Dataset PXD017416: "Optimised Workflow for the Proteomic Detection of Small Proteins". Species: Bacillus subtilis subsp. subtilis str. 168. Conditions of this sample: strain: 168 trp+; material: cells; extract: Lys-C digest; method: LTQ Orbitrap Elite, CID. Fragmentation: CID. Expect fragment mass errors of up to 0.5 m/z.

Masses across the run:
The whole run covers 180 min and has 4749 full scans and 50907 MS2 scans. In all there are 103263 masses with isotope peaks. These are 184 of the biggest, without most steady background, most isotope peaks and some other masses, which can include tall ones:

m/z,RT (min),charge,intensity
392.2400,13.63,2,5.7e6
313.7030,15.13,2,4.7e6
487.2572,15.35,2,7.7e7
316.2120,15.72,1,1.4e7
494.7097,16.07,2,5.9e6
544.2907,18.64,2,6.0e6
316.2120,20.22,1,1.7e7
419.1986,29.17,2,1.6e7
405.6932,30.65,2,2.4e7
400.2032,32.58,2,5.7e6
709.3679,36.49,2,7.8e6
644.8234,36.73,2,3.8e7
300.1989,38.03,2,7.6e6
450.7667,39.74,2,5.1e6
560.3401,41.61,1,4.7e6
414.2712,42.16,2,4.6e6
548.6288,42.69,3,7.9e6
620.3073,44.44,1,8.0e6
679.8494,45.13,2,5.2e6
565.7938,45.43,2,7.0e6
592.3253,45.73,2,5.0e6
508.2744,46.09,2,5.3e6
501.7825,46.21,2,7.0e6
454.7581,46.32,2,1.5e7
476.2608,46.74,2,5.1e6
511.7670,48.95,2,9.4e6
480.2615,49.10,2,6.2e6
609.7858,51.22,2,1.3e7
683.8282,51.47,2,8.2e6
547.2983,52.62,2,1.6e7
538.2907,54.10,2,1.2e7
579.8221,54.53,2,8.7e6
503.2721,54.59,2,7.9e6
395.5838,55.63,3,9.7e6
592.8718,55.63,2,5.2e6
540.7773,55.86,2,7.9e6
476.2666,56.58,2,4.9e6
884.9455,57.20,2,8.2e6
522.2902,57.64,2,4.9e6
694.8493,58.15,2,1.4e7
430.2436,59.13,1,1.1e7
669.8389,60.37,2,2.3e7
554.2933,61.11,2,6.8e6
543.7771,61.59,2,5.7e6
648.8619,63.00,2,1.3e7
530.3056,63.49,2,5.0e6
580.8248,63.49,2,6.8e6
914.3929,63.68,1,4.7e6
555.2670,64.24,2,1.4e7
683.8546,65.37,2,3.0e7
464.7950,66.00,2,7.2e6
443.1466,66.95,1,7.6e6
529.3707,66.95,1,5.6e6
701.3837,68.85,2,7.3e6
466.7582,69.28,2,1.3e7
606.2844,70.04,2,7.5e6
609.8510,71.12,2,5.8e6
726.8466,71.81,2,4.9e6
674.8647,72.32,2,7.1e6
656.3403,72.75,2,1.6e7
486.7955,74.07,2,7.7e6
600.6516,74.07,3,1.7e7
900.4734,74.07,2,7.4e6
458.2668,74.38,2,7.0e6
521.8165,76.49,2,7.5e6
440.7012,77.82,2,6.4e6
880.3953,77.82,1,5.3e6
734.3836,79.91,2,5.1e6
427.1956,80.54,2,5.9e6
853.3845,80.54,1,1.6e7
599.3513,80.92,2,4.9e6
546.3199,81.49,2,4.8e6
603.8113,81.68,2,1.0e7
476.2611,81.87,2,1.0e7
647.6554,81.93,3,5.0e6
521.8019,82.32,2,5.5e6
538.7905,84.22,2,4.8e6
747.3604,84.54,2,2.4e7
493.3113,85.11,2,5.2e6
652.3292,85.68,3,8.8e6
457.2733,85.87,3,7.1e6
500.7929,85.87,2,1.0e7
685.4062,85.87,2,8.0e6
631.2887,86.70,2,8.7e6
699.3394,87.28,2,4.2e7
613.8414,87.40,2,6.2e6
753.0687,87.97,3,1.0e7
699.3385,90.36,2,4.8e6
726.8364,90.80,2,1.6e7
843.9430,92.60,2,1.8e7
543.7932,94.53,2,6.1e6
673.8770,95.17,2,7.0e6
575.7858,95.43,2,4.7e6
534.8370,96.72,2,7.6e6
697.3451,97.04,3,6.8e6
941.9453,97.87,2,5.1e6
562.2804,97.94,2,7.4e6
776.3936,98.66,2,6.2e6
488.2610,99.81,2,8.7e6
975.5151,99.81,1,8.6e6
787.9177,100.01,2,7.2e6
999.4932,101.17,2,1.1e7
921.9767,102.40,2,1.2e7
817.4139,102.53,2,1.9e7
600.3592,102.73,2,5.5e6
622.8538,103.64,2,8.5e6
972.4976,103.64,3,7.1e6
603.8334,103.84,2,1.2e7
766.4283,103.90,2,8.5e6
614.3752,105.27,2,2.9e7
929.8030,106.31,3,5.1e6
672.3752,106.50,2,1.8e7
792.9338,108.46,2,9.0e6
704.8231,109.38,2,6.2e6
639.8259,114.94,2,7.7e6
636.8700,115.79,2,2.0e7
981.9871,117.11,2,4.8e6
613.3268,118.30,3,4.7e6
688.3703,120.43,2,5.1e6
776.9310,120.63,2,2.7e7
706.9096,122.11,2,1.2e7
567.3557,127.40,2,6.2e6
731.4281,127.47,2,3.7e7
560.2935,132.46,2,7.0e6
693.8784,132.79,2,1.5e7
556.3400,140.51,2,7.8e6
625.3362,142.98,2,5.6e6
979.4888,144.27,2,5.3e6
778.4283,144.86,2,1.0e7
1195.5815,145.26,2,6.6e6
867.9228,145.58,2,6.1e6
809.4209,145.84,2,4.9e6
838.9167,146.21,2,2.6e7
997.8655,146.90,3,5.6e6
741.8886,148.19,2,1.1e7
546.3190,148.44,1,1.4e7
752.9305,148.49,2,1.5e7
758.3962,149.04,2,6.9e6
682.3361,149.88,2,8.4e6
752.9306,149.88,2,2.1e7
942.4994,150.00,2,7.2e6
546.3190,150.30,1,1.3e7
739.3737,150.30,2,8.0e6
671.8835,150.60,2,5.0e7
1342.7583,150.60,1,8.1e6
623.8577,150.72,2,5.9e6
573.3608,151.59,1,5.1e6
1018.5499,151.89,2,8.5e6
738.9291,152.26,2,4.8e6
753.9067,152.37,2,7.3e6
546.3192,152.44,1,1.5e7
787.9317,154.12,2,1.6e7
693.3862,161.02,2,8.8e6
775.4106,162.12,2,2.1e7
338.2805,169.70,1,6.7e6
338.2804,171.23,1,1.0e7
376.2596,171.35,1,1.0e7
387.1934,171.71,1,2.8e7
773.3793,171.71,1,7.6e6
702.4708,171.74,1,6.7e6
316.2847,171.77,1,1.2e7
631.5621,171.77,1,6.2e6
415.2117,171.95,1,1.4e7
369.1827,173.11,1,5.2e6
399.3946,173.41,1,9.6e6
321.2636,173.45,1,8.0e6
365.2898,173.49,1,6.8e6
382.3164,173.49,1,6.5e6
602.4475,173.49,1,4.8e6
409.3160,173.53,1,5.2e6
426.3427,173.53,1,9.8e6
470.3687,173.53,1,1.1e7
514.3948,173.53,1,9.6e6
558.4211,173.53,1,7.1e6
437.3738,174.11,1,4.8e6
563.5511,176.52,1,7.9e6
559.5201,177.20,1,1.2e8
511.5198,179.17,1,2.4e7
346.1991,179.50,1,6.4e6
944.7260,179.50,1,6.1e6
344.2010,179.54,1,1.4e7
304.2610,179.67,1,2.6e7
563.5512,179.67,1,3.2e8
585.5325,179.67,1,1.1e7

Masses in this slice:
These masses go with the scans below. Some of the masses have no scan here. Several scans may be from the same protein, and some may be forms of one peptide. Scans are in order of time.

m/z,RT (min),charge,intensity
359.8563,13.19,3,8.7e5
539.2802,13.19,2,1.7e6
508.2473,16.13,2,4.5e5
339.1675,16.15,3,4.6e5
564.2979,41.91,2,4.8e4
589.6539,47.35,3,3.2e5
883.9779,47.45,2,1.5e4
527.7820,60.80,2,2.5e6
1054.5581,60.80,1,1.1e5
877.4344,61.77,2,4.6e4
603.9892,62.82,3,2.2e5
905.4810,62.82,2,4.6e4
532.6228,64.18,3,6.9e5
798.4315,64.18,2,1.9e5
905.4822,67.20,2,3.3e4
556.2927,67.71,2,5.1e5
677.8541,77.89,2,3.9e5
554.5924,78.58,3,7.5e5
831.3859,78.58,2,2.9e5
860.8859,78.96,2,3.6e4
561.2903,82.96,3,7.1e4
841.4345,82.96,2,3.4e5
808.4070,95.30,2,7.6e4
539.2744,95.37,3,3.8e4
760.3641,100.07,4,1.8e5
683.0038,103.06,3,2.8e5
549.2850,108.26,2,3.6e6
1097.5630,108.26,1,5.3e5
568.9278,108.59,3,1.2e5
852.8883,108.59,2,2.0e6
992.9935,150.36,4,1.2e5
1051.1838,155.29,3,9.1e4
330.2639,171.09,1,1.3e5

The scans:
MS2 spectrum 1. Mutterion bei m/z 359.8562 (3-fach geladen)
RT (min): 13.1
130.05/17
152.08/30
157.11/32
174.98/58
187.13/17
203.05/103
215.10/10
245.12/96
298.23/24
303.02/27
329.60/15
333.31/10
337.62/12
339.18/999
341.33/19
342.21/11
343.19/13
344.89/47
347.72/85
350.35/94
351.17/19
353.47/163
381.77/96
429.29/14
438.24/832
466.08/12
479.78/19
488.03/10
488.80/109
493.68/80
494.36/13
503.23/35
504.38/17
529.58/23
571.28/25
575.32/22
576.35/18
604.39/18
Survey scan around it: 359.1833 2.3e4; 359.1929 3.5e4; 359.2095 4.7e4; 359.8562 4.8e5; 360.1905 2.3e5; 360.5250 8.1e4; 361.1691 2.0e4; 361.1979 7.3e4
Best match: TTLSADADRK 0.99
Fragment ions: y2^2 at 152.08, a2 at 174.98, b2 at 203.05, y4^2 at 245.12, b3-18 at 298.23, y2 at 303.02, y7^2 at 381.77, y8^2 at 438.24, y9^2 at 488.80, b6-18 at 571.28

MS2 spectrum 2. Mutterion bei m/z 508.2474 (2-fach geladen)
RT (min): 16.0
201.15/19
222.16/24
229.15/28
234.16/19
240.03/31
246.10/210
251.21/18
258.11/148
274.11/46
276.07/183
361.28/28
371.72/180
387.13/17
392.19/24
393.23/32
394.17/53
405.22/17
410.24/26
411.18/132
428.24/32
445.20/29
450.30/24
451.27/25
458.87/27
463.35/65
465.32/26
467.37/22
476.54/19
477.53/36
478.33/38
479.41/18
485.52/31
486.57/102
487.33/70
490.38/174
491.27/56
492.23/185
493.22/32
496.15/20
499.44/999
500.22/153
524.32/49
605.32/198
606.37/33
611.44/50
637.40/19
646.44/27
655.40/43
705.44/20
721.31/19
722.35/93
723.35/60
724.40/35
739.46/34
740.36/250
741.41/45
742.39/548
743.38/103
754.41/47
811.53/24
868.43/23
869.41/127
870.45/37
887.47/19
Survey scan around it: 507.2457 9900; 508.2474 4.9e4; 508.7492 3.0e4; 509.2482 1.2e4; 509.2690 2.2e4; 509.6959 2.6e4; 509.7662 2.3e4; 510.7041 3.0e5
Best match: C(cam)IHLSEEK 0.99
Fragment ions: a2 at 246.10, y2-18 at 258.11, b2 at 274.11, y2 at 276.07, y6^2 at 371.72, b3-18 at 393.23, y3 at 405.22, b3 at 411.18, y7^2 at 428.24, y4 at 492.23, y4 13C at 493.22, p-18^2 at 499.44, b4 at 524.32, y5 at 605.32, y5 13C at 606.37, b5 at 611.44, b6-18 at 722.35, b6 at 740.36, b6 13C at 741.41, y6 at 742.39, y6 13C at 743.38, b7 at 869.41, b7 13C at 870.45

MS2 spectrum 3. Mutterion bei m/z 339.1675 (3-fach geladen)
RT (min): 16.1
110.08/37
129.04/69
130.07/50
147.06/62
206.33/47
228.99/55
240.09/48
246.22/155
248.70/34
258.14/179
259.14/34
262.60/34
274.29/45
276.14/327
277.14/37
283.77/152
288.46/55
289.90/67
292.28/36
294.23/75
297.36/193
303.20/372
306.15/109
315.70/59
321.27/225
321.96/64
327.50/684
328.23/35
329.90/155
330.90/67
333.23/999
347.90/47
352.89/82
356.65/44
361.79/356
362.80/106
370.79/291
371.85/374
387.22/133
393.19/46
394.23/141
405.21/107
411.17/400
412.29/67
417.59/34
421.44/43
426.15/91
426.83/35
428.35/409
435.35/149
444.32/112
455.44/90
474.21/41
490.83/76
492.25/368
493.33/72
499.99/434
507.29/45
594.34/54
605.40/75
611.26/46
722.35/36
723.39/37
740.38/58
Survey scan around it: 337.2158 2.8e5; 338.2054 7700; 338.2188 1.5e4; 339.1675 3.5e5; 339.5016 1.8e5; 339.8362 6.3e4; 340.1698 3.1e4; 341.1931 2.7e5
The same neutral mass as scan 2, in a different charge state and at about the same time. Shared peaks include scan 2's b5, b6, y2, y3, y4, y5, y6^2 and y7^2.
Best match: C(cam)IHLSEEK 0.99
Fragment ions: imm H at 110.08, y1 at 147.06, a2 at 246.22, y2-18 at 258.14, b4^2 at 262.60, y2 at 276.14, b5-18^2 at 297.36, y5^2 at 303.20, b5^2 at 306.15, p-18^3 at 333.23, b6-18^2 at 361.79, b6^2 at 370.79, y6^2 at 371.85, y3-18 at 387.22, b3-18 at 393.19, y3 at 405.21, b3 at 411.17, b3 13C at 412.29, b7-18^2 at 426.15, y7^2 at 428.35, b7^2 at 435.35, y4 at 492.25, y4 13C at 493.33, y5 at 605.40, b5 at 611.26, b6 at 740.38

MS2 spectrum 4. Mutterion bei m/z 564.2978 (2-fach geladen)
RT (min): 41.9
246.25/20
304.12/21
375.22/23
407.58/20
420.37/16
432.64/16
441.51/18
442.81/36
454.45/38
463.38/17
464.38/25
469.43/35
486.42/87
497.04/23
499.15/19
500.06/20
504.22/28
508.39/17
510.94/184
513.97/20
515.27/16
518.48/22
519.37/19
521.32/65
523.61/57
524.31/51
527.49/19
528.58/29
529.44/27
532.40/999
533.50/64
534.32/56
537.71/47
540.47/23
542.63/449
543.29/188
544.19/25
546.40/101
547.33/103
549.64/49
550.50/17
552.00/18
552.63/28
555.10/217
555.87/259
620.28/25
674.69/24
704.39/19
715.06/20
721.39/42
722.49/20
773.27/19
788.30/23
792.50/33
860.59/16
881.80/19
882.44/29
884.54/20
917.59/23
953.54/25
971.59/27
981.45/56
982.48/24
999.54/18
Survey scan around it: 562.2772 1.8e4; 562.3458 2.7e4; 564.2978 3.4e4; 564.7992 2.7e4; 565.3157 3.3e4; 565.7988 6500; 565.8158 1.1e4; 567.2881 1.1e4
Best match: (carb)-LSYTRAM(ox)VK 0.75; none of these 0.25
Fragment ions: y2 at 246.25, y3-18 at 375.22, y7^2 at 442.81, y4 at 464.38, y8^2 at 486.42, p-18^2 at 555.10, y5 at 620.28, y6 at 721.39, y6 13C at 722.49, b7 at 882.44, y8 at 971.59, b8 at 981.45, b8 13C at 982.48

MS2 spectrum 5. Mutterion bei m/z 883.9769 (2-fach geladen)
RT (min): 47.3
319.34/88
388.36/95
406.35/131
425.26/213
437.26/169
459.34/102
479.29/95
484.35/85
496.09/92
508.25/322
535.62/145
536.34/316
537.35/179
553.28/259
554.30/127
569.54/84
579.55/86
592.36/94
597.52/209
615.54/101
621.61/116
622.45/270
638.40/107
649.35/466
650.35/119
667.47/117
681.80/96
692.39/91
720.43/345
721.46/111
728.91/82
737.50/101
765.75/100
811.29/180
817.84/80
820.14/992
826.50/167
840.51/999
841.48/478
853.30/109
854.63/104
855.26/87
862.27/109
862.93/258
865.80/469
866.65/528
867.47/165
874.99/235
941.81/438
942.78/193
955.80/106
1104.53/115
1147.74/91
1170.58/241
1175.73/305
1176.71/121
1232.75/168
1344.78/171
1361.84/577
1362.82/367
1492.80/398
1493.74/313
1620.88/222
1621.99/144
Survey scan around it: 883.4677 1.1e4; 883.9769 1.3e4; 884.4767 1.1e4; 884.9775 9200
Best match: RTILIGGTEYAGEMKK 0.99
Fragment ions: y3-18 at 388.36, y3 at 406.35, b4 at 484.35, a5 at 569.54, b5-18 at 579.55, y5 at 592.36, b5 at 597.52, y7 at 826.50, p-18^2 at 874.99, b9 at 941.81, b9 13C at 942.78, b10 at 1104.53, a11 at 1147.74, y11 at 1170.58, b11 at 1175.73, b11 13C at 1176.71, b12 at 1232.75, b13-17 at 1344.78, b13 at 1361.84, b13 13C at 1362.82, b14 at 1492.80, b14 13C at 1493.74, b15 at 1620.88, b15 13C at 1621.99

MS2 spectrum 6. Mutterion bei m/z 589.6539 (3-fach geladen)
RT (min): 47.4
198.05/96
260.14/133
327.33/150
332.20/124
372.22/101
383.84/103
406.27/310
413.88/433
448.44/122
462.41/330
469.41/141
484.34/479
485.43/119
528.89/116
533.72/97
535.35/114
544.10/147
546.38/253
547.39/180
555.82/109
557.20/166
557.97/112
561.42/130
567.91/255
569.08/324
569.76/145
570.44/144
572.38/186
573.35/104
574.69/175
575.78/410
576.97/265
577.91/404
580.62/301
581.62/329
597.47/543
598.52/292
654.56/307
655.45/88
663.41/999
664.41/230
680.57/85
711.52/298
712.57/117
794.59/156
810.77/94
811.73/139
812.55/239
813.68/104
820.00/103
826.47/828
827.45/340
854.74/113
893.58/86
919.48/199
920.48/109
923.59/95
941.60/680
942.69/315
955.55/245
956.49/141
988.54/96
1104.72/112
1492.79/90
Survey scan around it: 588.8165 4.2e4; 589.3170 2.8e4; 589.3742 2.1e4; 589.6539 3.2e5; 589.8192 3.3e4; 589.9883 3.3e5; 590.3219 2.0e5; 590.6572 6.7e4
The same neutral mass as scan 5, in a different charge state and at about the same time. Recurring here: that scan's b4, b5, b9, b10, b14, y3 and y7.
Best match: RTILIGGTEYAGEMKK 0.99
Fragment ions: y6^2 at 332.20, y10^3 at 372.22, y3 at 406.27, y7^2 at 413.88, b9-18^2 at 462.41, y8-18^2 at 469.41, b4 at 484.34, b4 13C at 485.43, y9^2 at 528.89, y4 at 535.35, b10-18^2 at 544.10, y10^2 at 557.20, b5 at 597.47, b6 at 654.56, b6 13C at 655.45, y6 at 663.41, y6 13C at 664.41, b7 at 711.52, b7 13C at 712.57, b8-18 at 794.59, b8 at 812.55, b8 13C at 813.68, y7 at 826.47, y7 13C at 827.45, b9-18 at 923.59, b9 at 941.60, b9 13C at 942.69, y8 at 955.55, y8 13C at 956.49, b10 at 1104.72, b14 at 1492.79

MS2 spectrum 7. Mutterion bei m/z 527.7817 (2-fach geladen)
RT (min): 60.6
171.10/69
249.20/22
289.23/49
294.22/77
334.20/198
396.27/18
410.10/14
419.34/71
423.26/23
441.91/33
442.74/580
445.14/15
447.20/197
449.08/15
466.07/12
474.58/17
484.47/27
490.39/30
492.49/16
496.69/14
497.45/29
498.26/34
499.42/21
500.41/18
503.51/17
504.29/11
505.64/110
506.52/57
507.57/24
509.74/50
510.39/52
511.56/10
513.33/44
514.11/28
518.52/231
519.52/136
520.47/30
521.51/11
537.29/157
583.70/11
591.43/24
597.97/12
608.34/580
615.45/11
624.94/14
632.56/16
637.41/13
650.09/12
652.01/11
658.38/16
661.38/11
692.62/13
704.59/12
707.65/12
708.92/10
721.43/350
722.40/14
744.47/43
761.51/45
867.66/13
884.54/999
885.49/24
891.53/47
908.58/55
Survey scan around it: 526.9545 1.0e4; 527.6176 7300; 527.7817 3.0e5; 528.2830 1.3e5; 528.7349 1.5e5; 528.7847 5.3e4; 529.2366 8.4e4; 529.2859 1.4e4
Best match: AVYLANEFK 0.99
Fragment ions: b2 at 171.10, y2 at 294.22, b3 at 334.20, a4 at 419.34, y3 at 423.26, y7^2 at 442.74, b4 at 447.20, a5 at 490.39, y4 at 537.29, y5 at 608.34, y6 at 721.43, y6 13C at 722.40, b7-17 at 744.47, b7 at 761.51, y7 at 884.54, y7 13C at 885.49, b8-17 at 891.53, b8 at 908.58

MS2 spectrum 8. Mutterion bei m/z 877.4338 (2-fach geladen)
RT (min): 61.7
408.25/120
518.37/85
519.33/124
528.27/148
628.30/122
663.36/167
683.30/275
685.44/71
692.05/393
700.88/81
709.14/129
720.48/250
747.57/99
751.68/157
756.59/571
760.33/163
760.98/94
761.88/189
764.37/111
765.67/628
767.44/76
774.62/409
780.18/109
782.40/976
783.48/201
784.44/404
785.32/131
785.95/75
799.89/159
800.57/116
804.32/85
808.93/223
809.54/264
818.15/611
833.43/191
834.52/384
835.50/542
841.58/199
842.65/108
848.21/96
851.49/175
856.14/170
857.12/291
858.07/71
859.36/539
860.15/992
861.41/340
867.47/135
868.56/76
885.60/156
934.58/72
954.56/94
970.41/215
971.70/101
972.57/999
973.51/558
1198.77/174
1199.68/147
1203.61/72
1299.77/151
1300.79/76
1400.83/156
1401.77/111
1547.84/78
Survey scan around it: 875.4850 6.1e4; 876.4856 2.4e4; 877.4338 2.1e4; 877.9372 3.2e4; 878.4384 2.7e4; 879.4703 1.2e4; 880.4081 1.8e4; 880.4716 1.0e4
Best match: LAGTERGVTSPETTFST 0.99
Fragment ions: b6 at 628.30, b14^2 at 700.88, y7-18 at 764.37, b8-17 at 767.44, b15^2 at 774.62, y7 at 782.40, y7 13C at 783.48, b8 at 784.44, b8 13C at 785.32, b16^2 at 818.15, y8-18 at 851.49, b9-18 at 867.47, b9 at 885.60, b10-18 at 954.56, y9 at 970.41, b10 at 972.57, b10 13C at 973.51, b12 at 1198.77, b12 13C at 1199.68, b13 at 1299.77, b13 13C at 1300.79, b14 at 1400.83, b14 13C at 1401.77, b15 at 1547.84

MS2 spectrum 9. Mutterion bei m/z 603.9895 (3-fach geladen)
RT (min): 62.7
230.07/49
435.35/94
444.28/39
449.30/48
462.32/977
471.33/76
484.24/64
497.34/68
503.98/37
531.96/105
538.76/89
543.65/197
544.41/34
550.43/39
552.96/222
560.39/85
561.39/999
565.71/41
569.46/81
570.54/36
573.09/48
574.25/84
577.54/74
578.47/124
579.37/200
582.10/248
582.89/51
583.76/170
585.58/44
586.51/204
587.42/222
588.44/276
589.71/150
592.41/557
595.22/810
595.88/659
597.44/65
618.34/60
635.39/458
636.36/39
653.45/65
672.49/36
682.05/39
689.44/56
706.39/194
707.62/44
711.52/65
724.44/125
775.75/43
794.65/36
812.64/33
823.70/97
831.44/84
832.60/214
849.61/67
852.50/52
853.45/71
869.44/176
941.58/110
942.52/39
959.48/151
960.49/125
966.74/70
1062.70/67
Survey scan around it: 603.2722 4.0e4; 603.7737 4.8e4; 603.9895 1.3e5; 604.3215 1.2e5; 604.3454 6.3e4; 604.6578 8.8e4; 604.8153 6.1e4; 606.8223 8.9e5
Compared with scan 6, the neutral mass is about 43.01 Da heavier. Recurring here: that scan's b4, b5, b7, b8 and b9. Moved by the same mass, divided by the ion's charge: that scan's y3 to 449.30, y4 to 578.47, y6 to 706.39, y7 to 869.44, y7^2 to 435.35.
Best match: RTILIGGTEYAGEMK(carb)K 0.90
Fragment ions: y7^2 at 435.35, y3 at 449.30, b9-18^2 at 462.32, b9^2 at 471.33, b4 at 484.24, y9^2 at 550.43, b10^2 at 552.96, y4-18 at 560.39, a5 at 569.46, y4 at 578.47, b11^2 at 588.44, b5 at 597.44, y5-17 at 618.34, y5 at 635.39, y6-17 at 689.44, y6 at 706.39, b7 at 711.52, b8 at 812.64, b15^2 at 832.60, y7-17 at 852.50, y7 at 869.44, b9 at 941.58, b9 13C at 942.52

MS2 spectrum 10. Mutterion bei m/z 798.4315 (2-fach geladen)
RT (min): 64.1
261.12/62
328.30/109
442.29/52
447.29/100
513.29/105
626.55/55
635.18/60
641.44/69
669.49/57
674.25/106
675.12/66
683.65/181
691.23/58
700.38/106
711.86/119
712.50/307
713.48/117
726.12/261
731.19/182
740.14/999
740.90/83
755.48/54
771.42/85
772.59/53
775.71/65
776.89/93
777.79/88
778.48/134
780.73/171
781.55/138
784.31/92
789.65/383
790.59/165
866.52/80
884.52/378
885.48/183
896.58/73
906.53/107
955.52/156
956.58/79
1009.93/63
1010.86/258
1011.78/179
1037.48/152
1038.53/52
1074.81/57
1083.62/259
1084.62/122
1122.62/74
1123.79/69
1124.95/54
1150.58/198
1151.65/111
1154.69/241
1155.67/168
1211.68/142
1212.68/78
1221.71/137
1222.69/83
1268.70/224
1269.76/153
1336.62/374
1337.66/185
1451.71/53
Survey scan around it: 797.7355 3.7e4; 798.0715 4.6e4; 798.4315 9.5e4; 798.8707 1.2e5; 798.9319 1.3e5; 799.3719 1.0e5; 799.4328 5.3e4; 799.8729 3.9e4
Best match: KFAHTDAIAQAGGPLV 0.99
Fragment ions: y3 at 328.30, y5 at 442.29, y6 at 513.29, y7 at 641.44, b14^2 at 683.65, b6 at 700.38, y8 at 712.50, y8 13C at 713.48, b15^2 at 740.14, b7 at 771.42, b7 13C at 772.59, p-18^2 at 789.65, b8-18 at 866.52, b8 at 884.52, b8 13C at 885.48, y10 at 896.58, b9 at 955.52, b9 13C at 956.58, b10 at 1083.62, b10 13C at 1084.62, b11 at 1154.69, b11 13C at 1155.67, b12 at 1211.68, b12 13C at 1212.68, b13 at 1268.70, b13 13C at 1269.76

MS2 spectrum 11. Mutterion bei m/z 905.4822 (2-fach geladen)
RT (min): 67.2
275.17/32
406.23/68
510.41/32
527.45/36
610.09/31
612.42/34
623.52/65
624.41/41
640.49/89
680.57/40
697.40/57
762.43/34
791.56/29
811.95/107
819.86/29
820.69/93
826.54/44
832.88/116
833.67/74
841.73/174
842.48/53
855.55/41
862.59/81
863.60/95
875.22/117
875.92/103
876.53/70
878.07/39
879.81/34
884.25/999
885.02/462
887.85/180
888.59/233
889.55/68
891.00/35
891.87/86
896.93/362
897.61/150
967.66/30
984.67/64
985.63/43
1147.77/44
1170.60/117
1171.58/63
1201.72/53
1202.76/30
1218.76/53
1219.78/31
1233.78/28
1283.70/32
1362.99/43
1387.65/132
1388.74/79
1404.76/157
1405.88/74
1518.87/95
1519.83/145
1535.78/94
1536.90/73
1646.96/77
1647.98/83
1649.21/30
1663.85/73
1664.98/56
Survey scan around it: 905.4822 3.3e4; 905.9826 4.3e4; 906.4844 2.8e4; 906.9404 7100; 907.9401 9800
Against scan 6, this peptide measures about 43.01 Da heavier. Shared peaks include that scan's y3 and y7. Shifted by that mass: scan 6's b4 to 527.45, b5 to 640.49, b6 to 697.40, b8 to 855.55, b9 to 984.67.
Best match: (carb)-RTILIGGTEYAGEMKK 0.75; none of these 0.25
Fragment ions: y2 at 275.17, y3 at 406.23, b4-17 at 510.41, b4 at 527.45, a5 at 612.42, b5-17 at 623.52, b5 at 640.49, b6-17 at 680.57, b6 at 697.40, y7 at 826.54, b8 at 855.55, p-18^2 at 896.93, b9-17 at 967.66, b9 at 984.67, b9 13C at 985.63, b10 at 1147.77, y11 at 1170.60, y11 13C at 1171.58, b11-17 at 1201.72, b11-17 13C at 1202.76, b11 at 1218.76, b11 13C at 1219.78, y12 at 1283.70, b13-17 at 1387.65, b13-17 13C at 1388.74, b13 at 1404.76, b13 13C at 1405.88, b14-17 at 1518.87, b14 at 1535.78, b14 13C at 1536.90, b15-17 at 1646.96, b15-17 13C at 1647.98, b15 at 1663.85, b15 13C at 1664.98

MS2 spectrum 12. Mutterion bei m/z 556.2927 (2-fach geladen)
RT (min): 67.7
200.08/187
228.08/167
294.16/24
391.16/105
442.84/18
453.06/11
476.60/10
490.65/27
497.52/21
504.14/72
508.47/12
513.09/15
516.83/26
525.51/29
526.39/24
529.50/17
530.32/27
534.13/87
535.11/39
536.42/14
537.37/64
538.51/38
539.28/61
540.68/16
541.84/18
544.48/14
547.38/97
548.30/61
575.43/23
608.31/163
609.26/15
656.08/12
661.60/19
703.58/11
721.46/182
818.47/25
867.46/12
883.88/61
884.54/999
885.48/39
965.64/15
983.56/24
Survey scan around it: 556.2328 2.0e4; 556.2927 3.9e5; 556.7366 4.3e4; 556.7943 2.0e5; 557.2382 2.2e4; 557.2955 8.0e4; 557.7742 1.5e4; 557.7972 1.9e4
Compared with scan 7, this peptide measures about 57.02 Da heavier. Shared peaks include scan 7's y2, y4, y5, y6 and y7. Moved by the same mass: that scan's b2 to 228.08, b3 to 391.16, b4 to 504.14, b7 to 818.47.
Best match: (cam)-AVYLANEFK 0.80; none of these 0.20
Fragment ions: a2 at 200.08, b2 at 228.08, y2 at 294.16, b3 at 391.16, b4 at 504.14, y4 at 537.37, p-18^2 at 547.38, b5 at 575.43, y5 at 608.31, y5 13C at 609.26, y6 at 721.46, b7 at 818.47, y7 at 884.54, y7 13C at 885.48, y8 at 983.56

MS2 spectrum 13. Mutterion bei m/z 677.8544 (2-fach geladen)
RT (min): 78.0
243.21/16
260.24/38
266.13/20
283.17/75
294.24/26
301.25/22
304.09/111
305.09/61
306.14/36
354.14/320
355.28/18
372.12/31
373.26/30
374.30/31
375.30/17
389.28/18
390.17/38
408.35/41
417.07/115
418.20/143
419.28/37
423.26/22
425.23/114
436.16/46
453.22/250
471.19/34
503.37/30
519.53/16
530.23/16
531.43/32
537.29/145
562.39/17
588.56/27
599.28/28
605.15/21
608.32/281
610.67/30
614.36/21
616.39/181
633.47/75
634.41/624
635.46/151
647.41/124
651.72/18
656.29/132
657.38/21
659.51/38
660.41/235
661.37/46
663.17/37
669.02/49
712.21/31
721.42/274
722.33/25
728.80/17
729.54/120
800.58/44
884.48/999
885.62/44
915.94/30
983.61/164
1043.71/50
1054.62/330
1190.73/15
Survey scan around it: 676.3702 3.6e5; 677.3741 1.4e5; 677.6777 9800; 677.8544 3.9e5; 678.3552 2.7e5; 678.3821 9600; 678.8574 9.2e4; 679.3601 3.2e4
Compared with scan 7, the neutral mass is about 300.15 Da heavier. Recurring here: that scan's y2, y3, y4, y5, y6 and y7. Moved by the same mass: that scan's b2 to 471.19 (b4 here), b3 to 634.41 (b5 here).
Best match: EK(carb)AVYLANEFK 0.55; (carb)-EKAVYLANEFK 0.30
Same sequence; the site is what is uncertain.
Fragment ions for the first candidate: b2-18 at 283.17, y2 at 294.24, b2 at 301.25, b3-18 at 354.14, b3 at 372.12, y3 at 423.26, b4-18 at 453.22, b4 at 471.19, y4 at 537.29, y5 at 608.32, b5-18 at 616.39, b5 at 634.41, b5 13C at 635.46, p-18^2 at 669.02, y6 at 721.42, y6 13C at 722.33, b6-18 at 729.54, b7-18 at 800.58, y7 at 884.48, y7 13C at 885.62, y8 at 983.61, y9 at 1054.62

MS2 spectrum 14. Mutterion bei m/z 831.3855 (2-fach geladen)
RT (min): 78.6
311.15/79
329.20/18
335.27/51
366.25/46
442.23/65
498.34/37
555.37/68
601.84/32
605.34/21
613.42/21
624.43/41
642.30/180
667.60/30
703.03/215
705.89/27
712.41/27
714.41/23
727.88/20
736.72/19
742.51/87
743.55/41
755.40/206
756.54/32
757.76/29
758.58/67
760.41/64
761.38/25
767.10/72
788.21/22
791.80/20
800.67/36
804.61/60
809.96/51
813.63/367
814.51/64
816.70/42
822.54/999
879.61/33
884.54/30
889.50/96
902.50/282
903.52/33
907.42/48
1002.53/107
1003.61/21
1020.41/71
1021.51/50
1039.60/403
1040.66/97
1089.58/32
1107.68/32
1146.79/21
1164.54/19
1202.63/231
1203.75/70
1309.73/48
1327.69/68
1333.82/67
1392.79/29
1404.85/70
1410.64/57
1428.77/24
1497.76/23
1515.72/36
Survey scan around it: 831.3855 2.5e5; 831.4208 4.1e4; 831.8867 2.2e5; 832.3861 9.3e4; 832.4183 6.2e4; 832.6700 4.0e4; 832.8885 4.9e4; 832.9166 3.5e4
Best match: EQAMYHFLSGYTSK 0.99
Fragment ions: b3-18 at 311.15, b3 at 329.20, y3 at 335.27, b4-18 at 442.23, y4 at 498.34, y5 at 555.37, y10^2 at 601.84, b5-18 at 605.34, y6-18 at 624.43, y6 at 642.30, y12^2 at 703.03, b6-18 at 742.51, b6-18 13C at 743.55, y7 at 755.40, y7 13C at 756.54, b6 at 760.41, b6 13C at 761.38, y13^2 at 767.10, p-18^2 at 822.54, y8-18 at 884.54, b7-18 at 889.50, y8 at 902.50, y8 13C at 903.52, b7 at 907.42, b8-18 at 1002.53, b8 at 1020.41, y9 at 1039.60, y9 13C at 1040.66, b9-18 at 1089.58, b9 at 1107.68, b10 at 1164.54, y10 at 1202.63, y10 13C at 1203.75, b11-18 at 1309.73, b11 at 1327.69, y11 at 1333.82, y12 at 1404.85, b12-18 at 1410.64, b12 at 1428.77, b13-18 at 1497.76

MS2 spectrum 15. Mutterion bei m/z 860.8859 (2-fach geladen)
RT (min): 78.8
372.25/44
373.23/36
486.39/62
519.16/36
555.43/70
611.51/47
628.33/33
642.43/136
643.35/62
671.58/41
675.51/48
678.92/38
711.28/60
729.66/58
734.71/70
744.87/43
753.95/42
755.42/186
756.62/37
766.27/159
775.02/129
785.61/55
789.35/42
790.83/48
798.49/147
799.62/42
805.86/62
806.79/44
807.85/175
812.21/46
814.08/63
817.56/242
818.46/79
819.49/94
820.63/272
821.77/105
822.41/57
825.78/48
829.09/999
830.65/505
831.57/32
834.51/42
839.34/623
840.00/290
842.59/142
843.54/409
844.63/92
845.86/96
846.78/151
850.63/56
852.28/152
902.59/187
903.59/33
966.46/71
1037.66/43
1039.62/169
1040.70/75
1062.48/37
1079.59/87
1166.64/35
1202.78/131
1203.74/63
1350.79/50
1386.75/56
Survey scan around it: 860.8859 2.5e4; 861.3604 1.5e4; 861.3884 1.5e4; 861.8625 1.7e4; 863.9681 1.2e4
Relative to scan 14, this peptide measures about 59.00 Da heavier. Shared peaks include that scan's y5, y6, y7, y8, y9 and y10. Moved by the same mass: scan 14's b6 to 819.49, b7 to 966.46, b8 to 1079.59, b9 to 1166.64, b11 to 1386.75.
Best match: (carb)-EQAM(ox)YHFLSGYTSK 0.85; none of these 0.15
Fragment ions: b3 at 372.25, b4 at 519.16, y5 at 555.43, y6 at 642.43, y6 13C at 643.35, y11^2 at 675.51, y7 at 755.42, y7 13C at 756.62, y13^2 at 775.02, b6 at 819.49, p-18^2 at 852.28, y8 at 902.59, y8 13C at 903.59, b7 at 966.46, y9 at 1039.62, y9 13C at 1040.70, b8-17 at 1062.48, b8 at 1079.59, b9 at 1166.64, y10 at 1202.78, y10 13C at 1203.74, b11 at 1386.75

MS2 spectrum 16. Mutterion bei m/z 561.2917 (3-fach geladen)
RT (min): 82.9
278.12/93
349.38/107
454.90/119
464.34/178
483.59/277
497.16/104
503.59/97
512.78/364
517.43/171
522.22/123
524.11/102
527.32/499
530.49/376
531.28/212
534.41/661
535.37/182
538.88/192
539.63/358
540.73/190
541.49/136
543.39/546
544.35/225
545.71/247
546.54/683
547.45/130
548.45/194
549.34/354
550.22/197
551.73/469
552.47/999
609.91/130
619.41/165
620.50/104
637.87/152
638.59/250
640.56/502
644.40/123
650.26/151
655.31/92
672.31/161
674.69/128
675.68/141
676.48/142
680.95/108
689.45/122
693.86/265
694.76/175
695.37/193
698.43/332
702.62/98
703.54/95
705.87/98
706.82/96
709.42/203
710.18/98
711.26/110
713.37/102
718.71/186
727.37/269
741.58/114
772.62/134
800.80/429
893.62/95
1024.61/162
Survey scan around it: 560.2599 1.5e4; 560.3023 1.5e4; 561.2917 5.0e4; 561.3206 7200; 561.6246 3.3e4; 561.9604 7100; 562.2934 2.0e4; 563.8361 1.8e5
Best match: (carb)-RTILIGGTEYAGEMK 0.85; none of these 0.15
Fragment ions: y2 at 278.12, b6^2 at 349.38, y4 at 464.34, b4 at 527.32, b11^2 at 609.91, b12^2 at 638.59, b5 at 640.56, y6 at 698.43

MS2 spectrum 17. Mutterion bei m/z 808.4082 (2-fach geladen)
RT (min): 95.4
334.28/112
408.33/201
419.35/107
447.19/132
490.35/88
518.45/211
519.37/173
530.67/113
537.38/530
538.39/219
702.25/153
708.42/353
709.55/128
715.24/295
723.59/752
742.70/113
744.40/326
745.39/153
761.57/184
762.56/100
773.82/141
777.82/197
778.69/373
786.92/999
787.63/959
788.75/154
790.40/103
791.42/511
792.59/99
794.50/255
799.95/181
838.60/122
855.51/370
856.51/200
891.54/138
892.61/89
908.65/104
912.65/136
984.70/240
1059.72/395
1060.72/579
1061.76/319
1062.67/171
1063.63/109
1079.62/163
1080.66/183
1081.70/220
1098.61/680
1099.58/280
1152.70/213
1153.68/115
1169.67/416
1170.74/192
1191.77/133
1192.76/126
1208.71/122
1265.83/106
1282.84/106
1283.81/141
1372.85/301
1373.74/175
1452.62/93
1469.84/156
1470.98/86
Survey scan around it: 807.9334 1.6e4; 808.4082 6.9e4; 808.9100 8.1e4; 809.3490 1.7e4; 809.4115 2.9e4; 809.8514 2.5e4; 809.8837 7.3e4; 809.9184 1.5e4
Relative to scan 7, the neutral mass is about 561.25 Da heavier. The peaks in common include scan 7's b3, b7 and b8. Moved by the same mass: that scan's y2 to 855.51 (y6 here), y3 to 984.70 (y7 here), y4 to 1098.61 (y8 here), y5 to 1169.67 (y9 here), y6 to 1282.84 (y10 here).
Best match: AVYLANEFK(carb)ENFK 0.90
Fragment ions: b3 at 334.28, y3 at 408.33, a4 at 419.35, a5 at 490.35, b5 at 518.45, y4 at 537.38, y4 13C at 538.39, y5 at 708.42, y5 13C at 709.55, y11^2 at 723.59, b7 at 761.57, b7 13C at 762.56, y6 at 855.51, y6 13C at 856.51, b8-17 at 891.54, b8-17 13C at 892.61, b8 at 908.65, y7 at 984.70, b9 at 1079.62, y8-18 at 1080.66, y8 at 1098.61, y8 13C at 1099.58, y9 at 1169.67, y9 13C at 1170.74, b10 at 1208.71, y10 at 1282.84, b12 at 1469.84, b12 13C at 1470.98

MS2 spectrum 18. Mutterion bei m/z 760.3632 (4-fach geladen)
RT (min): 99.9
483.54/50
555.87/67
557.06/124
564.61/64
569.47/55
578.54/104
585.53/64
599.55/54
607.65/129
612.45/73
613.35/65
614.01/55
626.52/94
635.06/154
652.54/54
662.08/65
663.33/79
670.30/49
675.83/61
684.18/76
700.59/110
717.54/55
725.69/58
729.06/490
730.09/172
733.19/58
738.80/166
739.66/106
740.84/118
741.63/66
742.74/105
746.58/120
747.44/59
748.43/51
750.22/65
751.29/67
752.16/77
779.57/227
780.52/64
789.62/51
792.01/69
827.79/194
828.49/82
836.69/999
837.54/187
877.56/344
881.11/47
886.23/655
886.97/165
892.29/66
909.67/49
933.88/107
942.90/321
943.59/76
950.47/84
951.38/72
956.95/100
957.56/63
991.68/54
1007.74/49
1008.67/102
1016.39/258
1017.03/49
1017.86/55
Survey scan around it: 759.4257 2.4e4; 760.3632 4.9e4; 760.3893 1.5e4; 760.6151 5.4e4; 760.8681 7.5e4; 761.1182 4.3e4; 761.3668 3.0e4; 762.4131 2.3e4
Best match: (carb)-KIDEHGADVFLVNTGWTGGGYGTGERMK 0.15; K(carb)IDEHGADVFLVNTGWTGGGYGTGERMK 0.15; none of these 0.70
Same sequence; the site is what is uncertain.
Fragment ions for the first candidate: y11^2 at 557.06, b10^2 at 578.54, b11^2 at 635.06, y14^2 at 729.06, y15^2 at 779.57, y16^2 at 836.69, y17^2 at 886.23, y18^2 at 942.90, b9 at 1008.67, y19^2 at 1016.39

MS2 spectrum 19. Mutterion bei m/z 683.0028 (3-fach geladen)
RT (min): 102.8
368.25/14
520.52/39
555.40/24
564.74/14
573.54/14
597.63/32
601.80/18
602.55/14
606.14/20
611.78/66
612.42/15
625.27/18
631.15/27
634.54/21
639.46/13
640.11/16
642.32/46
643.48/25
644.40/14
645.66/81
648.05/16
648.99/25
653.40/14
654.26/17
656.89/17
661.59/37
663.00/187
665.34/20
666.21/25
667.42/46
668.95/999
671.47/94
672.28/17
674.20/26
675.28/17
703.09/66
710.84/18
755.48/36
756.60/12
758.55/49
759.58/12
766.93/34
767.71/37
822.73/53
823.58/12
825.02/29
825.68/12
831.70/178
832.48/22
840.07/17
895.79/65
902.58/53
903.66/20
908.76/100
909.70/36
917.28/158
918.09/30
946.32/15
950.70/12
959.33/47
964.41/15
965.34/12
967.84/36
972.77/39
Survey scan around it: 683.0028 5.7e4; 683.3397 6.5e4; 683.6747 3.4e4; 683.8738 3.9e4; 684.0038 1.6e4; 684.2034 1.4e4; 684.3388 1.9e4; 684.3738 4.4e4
Against scan 15, this peptide measures about 326.23 Da heavier. Shared peaks include that scan's y5, y6, y7 and y8.
Best match: (carb)-LTKEQAMYHFLSGYTSK 0.55; LTK(carb)EQAMYHFLSGYTSK 0.30
Same sequence; the site is what is uncertain.
Fragment ions for the first candidate: y9^2 at 520.52, y5 at 555.40, y6 at 642.32, y11^2 at 667.42, y12^2 at 703.09, y7 at 755.48, y7 13C at 756.60, y14^2 at 831.70, y8 at 902.58, y8 13C at 903.66

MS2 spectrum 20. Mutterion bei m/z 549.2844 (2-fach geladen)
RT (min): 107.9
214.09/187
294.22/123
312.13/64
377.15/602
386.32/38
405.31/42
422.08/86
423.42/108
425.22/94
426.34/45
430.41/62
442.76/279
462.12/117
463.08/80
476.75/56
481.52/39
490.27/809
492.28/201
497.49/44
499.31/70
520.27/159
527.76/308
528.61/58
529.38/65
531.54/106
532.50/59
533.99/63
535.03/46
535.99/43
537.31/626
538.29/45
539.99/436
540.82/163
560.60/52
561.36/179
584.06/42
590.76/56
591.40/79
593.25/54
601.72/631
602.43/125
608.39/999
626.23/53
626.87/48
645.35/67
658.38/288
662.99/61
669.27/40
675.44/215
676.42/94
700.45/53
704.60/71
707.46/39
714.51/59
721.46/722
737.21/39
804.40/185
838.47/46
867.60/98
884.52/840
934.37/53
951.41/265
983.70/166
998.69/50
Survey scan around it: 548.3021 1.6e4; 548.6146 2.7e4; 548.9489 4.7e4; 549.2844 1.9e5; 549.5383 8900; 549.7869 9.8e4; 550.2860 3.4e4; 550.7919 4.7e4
Against scan 7, the neutral mass is about 43.01 Da heavier. Recurring here: scan 7's y2, y3, y4, y5, y6, y7 and y7^2. Moved by the same mass: that scan's b2 to 214.09, b3 to 377.15, b4 to 490.27, b7 to 804.40, b8 to 951.41.
Best match: (carb)-AVYLANEFK 0.90
Fragment ions: b2 at 214.09, y2 at 294.22, b3 at 377.15, y3-18 at 405.31, y3 at 423.42, y7^2 at 442.76, b4 at 490.27, y8^2 at 492.28, y4-17 at 520.27, y4 at 537.31, y4 13C at 538.29, p-18^2 at 539.99, b5 at 561.36, y5-17 at 591.40, y5 at 608.39, b6-17 at 658.38, b6 at 675.44, b6 13C at 676.42, y6 at 721.46, b7 at 804.40, y7 at 884.52, b8 at 951.41, y8 at 983.70

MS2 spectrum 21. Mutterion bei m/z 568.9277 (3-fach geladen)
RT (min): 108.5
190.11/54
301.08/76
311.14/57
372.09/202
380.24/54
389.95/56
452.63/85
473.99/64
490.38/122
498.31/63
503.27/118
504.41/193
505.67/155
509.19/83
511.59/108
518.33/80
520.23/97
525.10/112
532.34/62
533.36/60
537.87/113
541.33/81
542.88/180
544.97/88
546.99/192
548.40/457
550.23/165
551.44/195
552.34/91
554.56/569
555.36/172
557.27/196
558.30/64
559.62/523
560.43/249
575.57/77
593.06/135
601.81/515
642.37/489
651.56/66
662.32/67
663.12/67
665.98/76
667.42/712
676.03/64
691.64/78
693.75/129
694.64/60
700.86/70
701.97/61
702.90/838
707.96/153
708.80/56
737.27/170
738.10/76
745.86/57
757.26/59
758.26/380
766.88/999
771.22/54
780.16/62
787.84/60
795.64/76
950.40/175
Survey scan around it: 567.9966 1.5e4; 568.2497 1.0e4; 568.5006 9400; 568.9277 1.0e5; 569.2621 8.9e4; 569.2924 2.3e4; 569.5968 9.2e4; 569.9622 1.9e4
Against scan 15, the neutral mass is about 16.00 Da lighter. Recurring here: scan 15's b3 and y6. Shifted by that mass, divided by the ion's charge: scan 15's b4 to 503.27, b7 to 950.40, y11^2 to 667.42, y13^2 to 766.88.
Best match: (carb)-EQAMYHFLSGYTSK 0.90
Fragment ions: b2 at 301.08, b3 at 372.09, y4 at 498.31, b4 at 503.27, y9^2 at 520.23, b8^2 at 532.34, y10-18^2 at 593.06, y10^2 at 601.81, y6 at 642.37, y11^2 at 667.42, y12^2 at 702.90, y13^2 at 766.88, b13^2 at 780.16, b7 at 950.40

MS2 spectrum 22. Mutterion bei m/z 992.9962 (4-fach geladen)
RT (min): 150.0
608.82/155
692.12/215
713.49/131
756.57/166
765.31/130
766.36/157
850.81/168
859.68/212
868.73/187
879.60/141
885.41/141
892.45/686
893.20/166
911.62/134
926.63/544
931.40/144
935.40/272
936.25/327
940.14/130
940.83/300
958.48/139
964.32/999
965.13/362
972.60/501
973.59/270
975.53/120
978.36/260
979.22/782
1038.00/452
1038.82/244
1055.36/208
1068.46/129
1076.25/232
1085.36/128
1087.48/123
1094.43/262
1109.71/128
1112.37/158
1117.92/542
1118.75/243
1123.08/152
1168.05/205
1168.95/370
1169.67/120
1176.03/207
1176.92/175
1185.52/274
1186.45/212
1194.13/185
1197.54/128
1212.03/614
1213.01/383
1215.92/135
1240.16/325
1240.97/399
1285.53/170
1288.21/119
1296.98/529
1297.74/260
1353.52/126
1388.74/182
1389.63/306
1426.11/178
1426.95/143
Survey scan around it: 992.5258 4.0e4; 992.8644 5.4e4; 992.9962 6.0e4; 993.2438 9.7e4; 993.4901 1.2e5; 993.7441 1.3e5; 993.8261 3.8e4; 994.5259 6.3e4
Best match: LAGTERGVTSPETTFSTC(cam)FGSPFLPLPAHVYAEMLGK 0.90
Fragment ions: y13^2 at 713.49, b8-18 at 766.36, b17^2 at 868.73, b9 at 885.41, y18^2 at 964.32, b10 at 972.60, b10 13C at 973.59, y19^2 at 1038.00, y20^2 at 1117.92, y21^2 at 1168.05, y11-18 at 1197.54, y22^2 at 1212.03, b23^2 or y11 at 1215.92, y23^2 at 1285.53, b27^2 at 1426.11

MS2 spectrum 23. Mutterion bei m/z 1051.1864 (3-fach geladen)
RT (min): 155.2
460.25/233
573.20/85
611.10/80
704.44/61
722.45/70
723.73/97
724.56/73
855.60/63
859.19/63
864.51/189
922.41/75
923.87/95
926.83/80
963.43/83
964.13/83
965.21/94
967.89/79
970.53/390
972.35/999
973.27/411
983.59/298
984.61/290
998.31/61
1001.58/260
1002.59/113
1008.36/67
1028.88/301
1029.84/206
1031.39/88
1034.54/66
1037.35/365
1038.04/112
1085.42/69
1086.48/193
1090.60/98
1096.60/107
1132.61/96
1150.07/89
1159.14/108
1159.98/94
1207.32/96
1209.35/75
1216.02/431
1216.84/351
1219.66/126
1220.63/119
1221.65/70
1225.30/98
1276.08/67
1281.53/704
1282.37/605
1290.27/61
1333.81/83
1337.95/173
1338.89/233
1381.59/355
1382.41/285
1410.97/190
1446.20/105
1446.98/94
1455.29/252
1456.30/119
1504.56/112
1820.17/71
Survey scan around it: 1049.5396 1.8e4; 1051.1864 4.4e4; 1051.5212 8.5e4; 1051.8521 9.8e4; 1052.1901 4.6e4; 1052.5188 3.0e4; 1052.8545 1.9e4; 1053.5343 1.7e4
Best match: (carb)-SIFSIMNFLLPERDILSMHC(cam)SANVGEK 0.80; none of these 0.20
Fragment ions: b4-18 at 460.25, y15^3 at 573.20, b6 at 722.45, y13^2 at 723.73, y15^2 at 859.19, y8 at 864.51, y16^2 at 923.87, y25^3 at 970.53, y17^2 at 972.35, b8 at 983.59, y9 at 1001.58, y9 13C at 1002.59, y18^2 at 1028.88, y19^2 at 1085.42, b9 at 1096.60, y10 at 1132.61, y21^2 at 1216.02, y11 at 1219.66, y11 13C at 1220.63, y22^2 at 1281.53, y23^2 at 1337.95, y24^2 at 1381.59, b15 at 1820.17

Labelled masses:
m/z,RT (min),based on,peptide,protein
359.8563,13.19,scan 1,TTLSADADRK,pckA
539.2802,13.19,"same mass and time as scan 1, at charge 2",TTLSADADRK,pckA
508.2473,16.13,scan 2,C(cam)IHLSEEK,pckA
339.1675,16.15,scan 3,C(cam)IHLSEEK,pckA
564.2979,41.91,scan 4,(carb)-LSYTRAM(ox)VK (uncertain),"pckA, if the peptide is right"
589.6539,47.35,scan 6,RTILIGGTEYAGEMKK,pckA
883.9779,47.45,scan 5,RTILIGGTEYAGEMKK,pckA
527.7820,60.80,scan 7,AVYLANEFK,pckA
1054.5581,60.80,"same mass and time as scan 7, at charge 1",AVYLANEFK,pckA
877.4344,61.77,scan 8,LAGTERGVTSPETTFST,pckA
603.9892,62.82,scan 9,RTILIGGTEYAGEMK(carb)K,pckA
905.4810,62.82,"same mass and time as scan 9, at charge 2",RTILIGGTEYAGEMK(carb)K,pckA
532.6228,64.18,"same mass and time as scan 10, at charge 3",KFAHTDAIAQAGGPLV,pckA
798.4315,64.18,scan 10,KFAHTDAIAQAGGPLV,pckA
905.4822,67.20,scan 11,(carb)-RTILIGGTEYAGEMKK (uncertain),"pckA, if the peptide is right"
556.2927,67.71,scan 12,(cam)-AVYLANEFK (uncertain),"pckA, if the peptide is right"
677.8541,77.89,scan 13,EK(carb)AVYLANEFK (site uncertain),pckA
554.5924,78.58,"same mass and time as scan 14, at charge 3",EQAMYHFLSGYTSK,pckA
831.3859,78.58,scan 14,EQAMYHFLSGYTSK,pckA
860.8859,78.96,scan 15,(carb)-EQAM(ox)YHFLSGYTSK,pckA
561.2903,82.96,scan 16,(carb)-RTILIGGTEYAGEMK,pckA
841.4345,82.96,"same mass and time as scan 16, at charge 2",(carb)-RTILIGGTEYAGEMK,pckA
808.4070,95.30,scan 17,AVYLANEFK(carb)ENFK,pckA
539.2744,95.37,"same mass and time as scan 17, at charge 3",AVYLANEFK(carb)ENFK,pckA
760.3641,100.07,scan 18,(carb)-KIDEHGADVFLVNTGWTGGGYGTGERMK (only a guess),"pckA, if the peptide is right"
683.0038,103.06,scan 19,(carb)-LTKEQAMYHFLSGYTSK (site uncertain),pckA
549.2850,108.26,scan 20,(carb)-AVYLANEFK,pckA
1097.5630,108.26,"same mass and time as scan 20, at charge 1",(carb)-AVYLANEFK,pckA
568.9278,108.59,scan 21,(carb)-EQAMYHFLSGYTSK,pckA
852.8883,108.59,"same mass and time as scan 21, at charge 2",(carb)-EQAMYHFLSGYTSK,pckA
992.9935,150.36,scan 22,LAGTERGVTSPETTFSTC(cam)FGSPFLPLPAHVYAEMLGK,pckA
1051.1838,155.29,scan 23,(carb)-SIFSIMNFLLPERDILSMHC(cam)SANVGEK (uncertain),"pckA, if the peptide is right"
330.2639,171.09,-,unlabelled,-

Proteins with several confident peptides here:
- Scans 1, 2, 3, 5, 6, 7, 8, 9, 10, 13, 14, 15, 16, 17, 19, 20, 21 and 22: 12 peptides of Phosphoenolpyruvate carboxykinase (ATP) (pckA, P54418). These scans cover residues 183-198, 240-249, 274-281, 359-412 and 497-527 of its 527 residues. Scans 4, 11, 12, 18 and 23 may belong here too.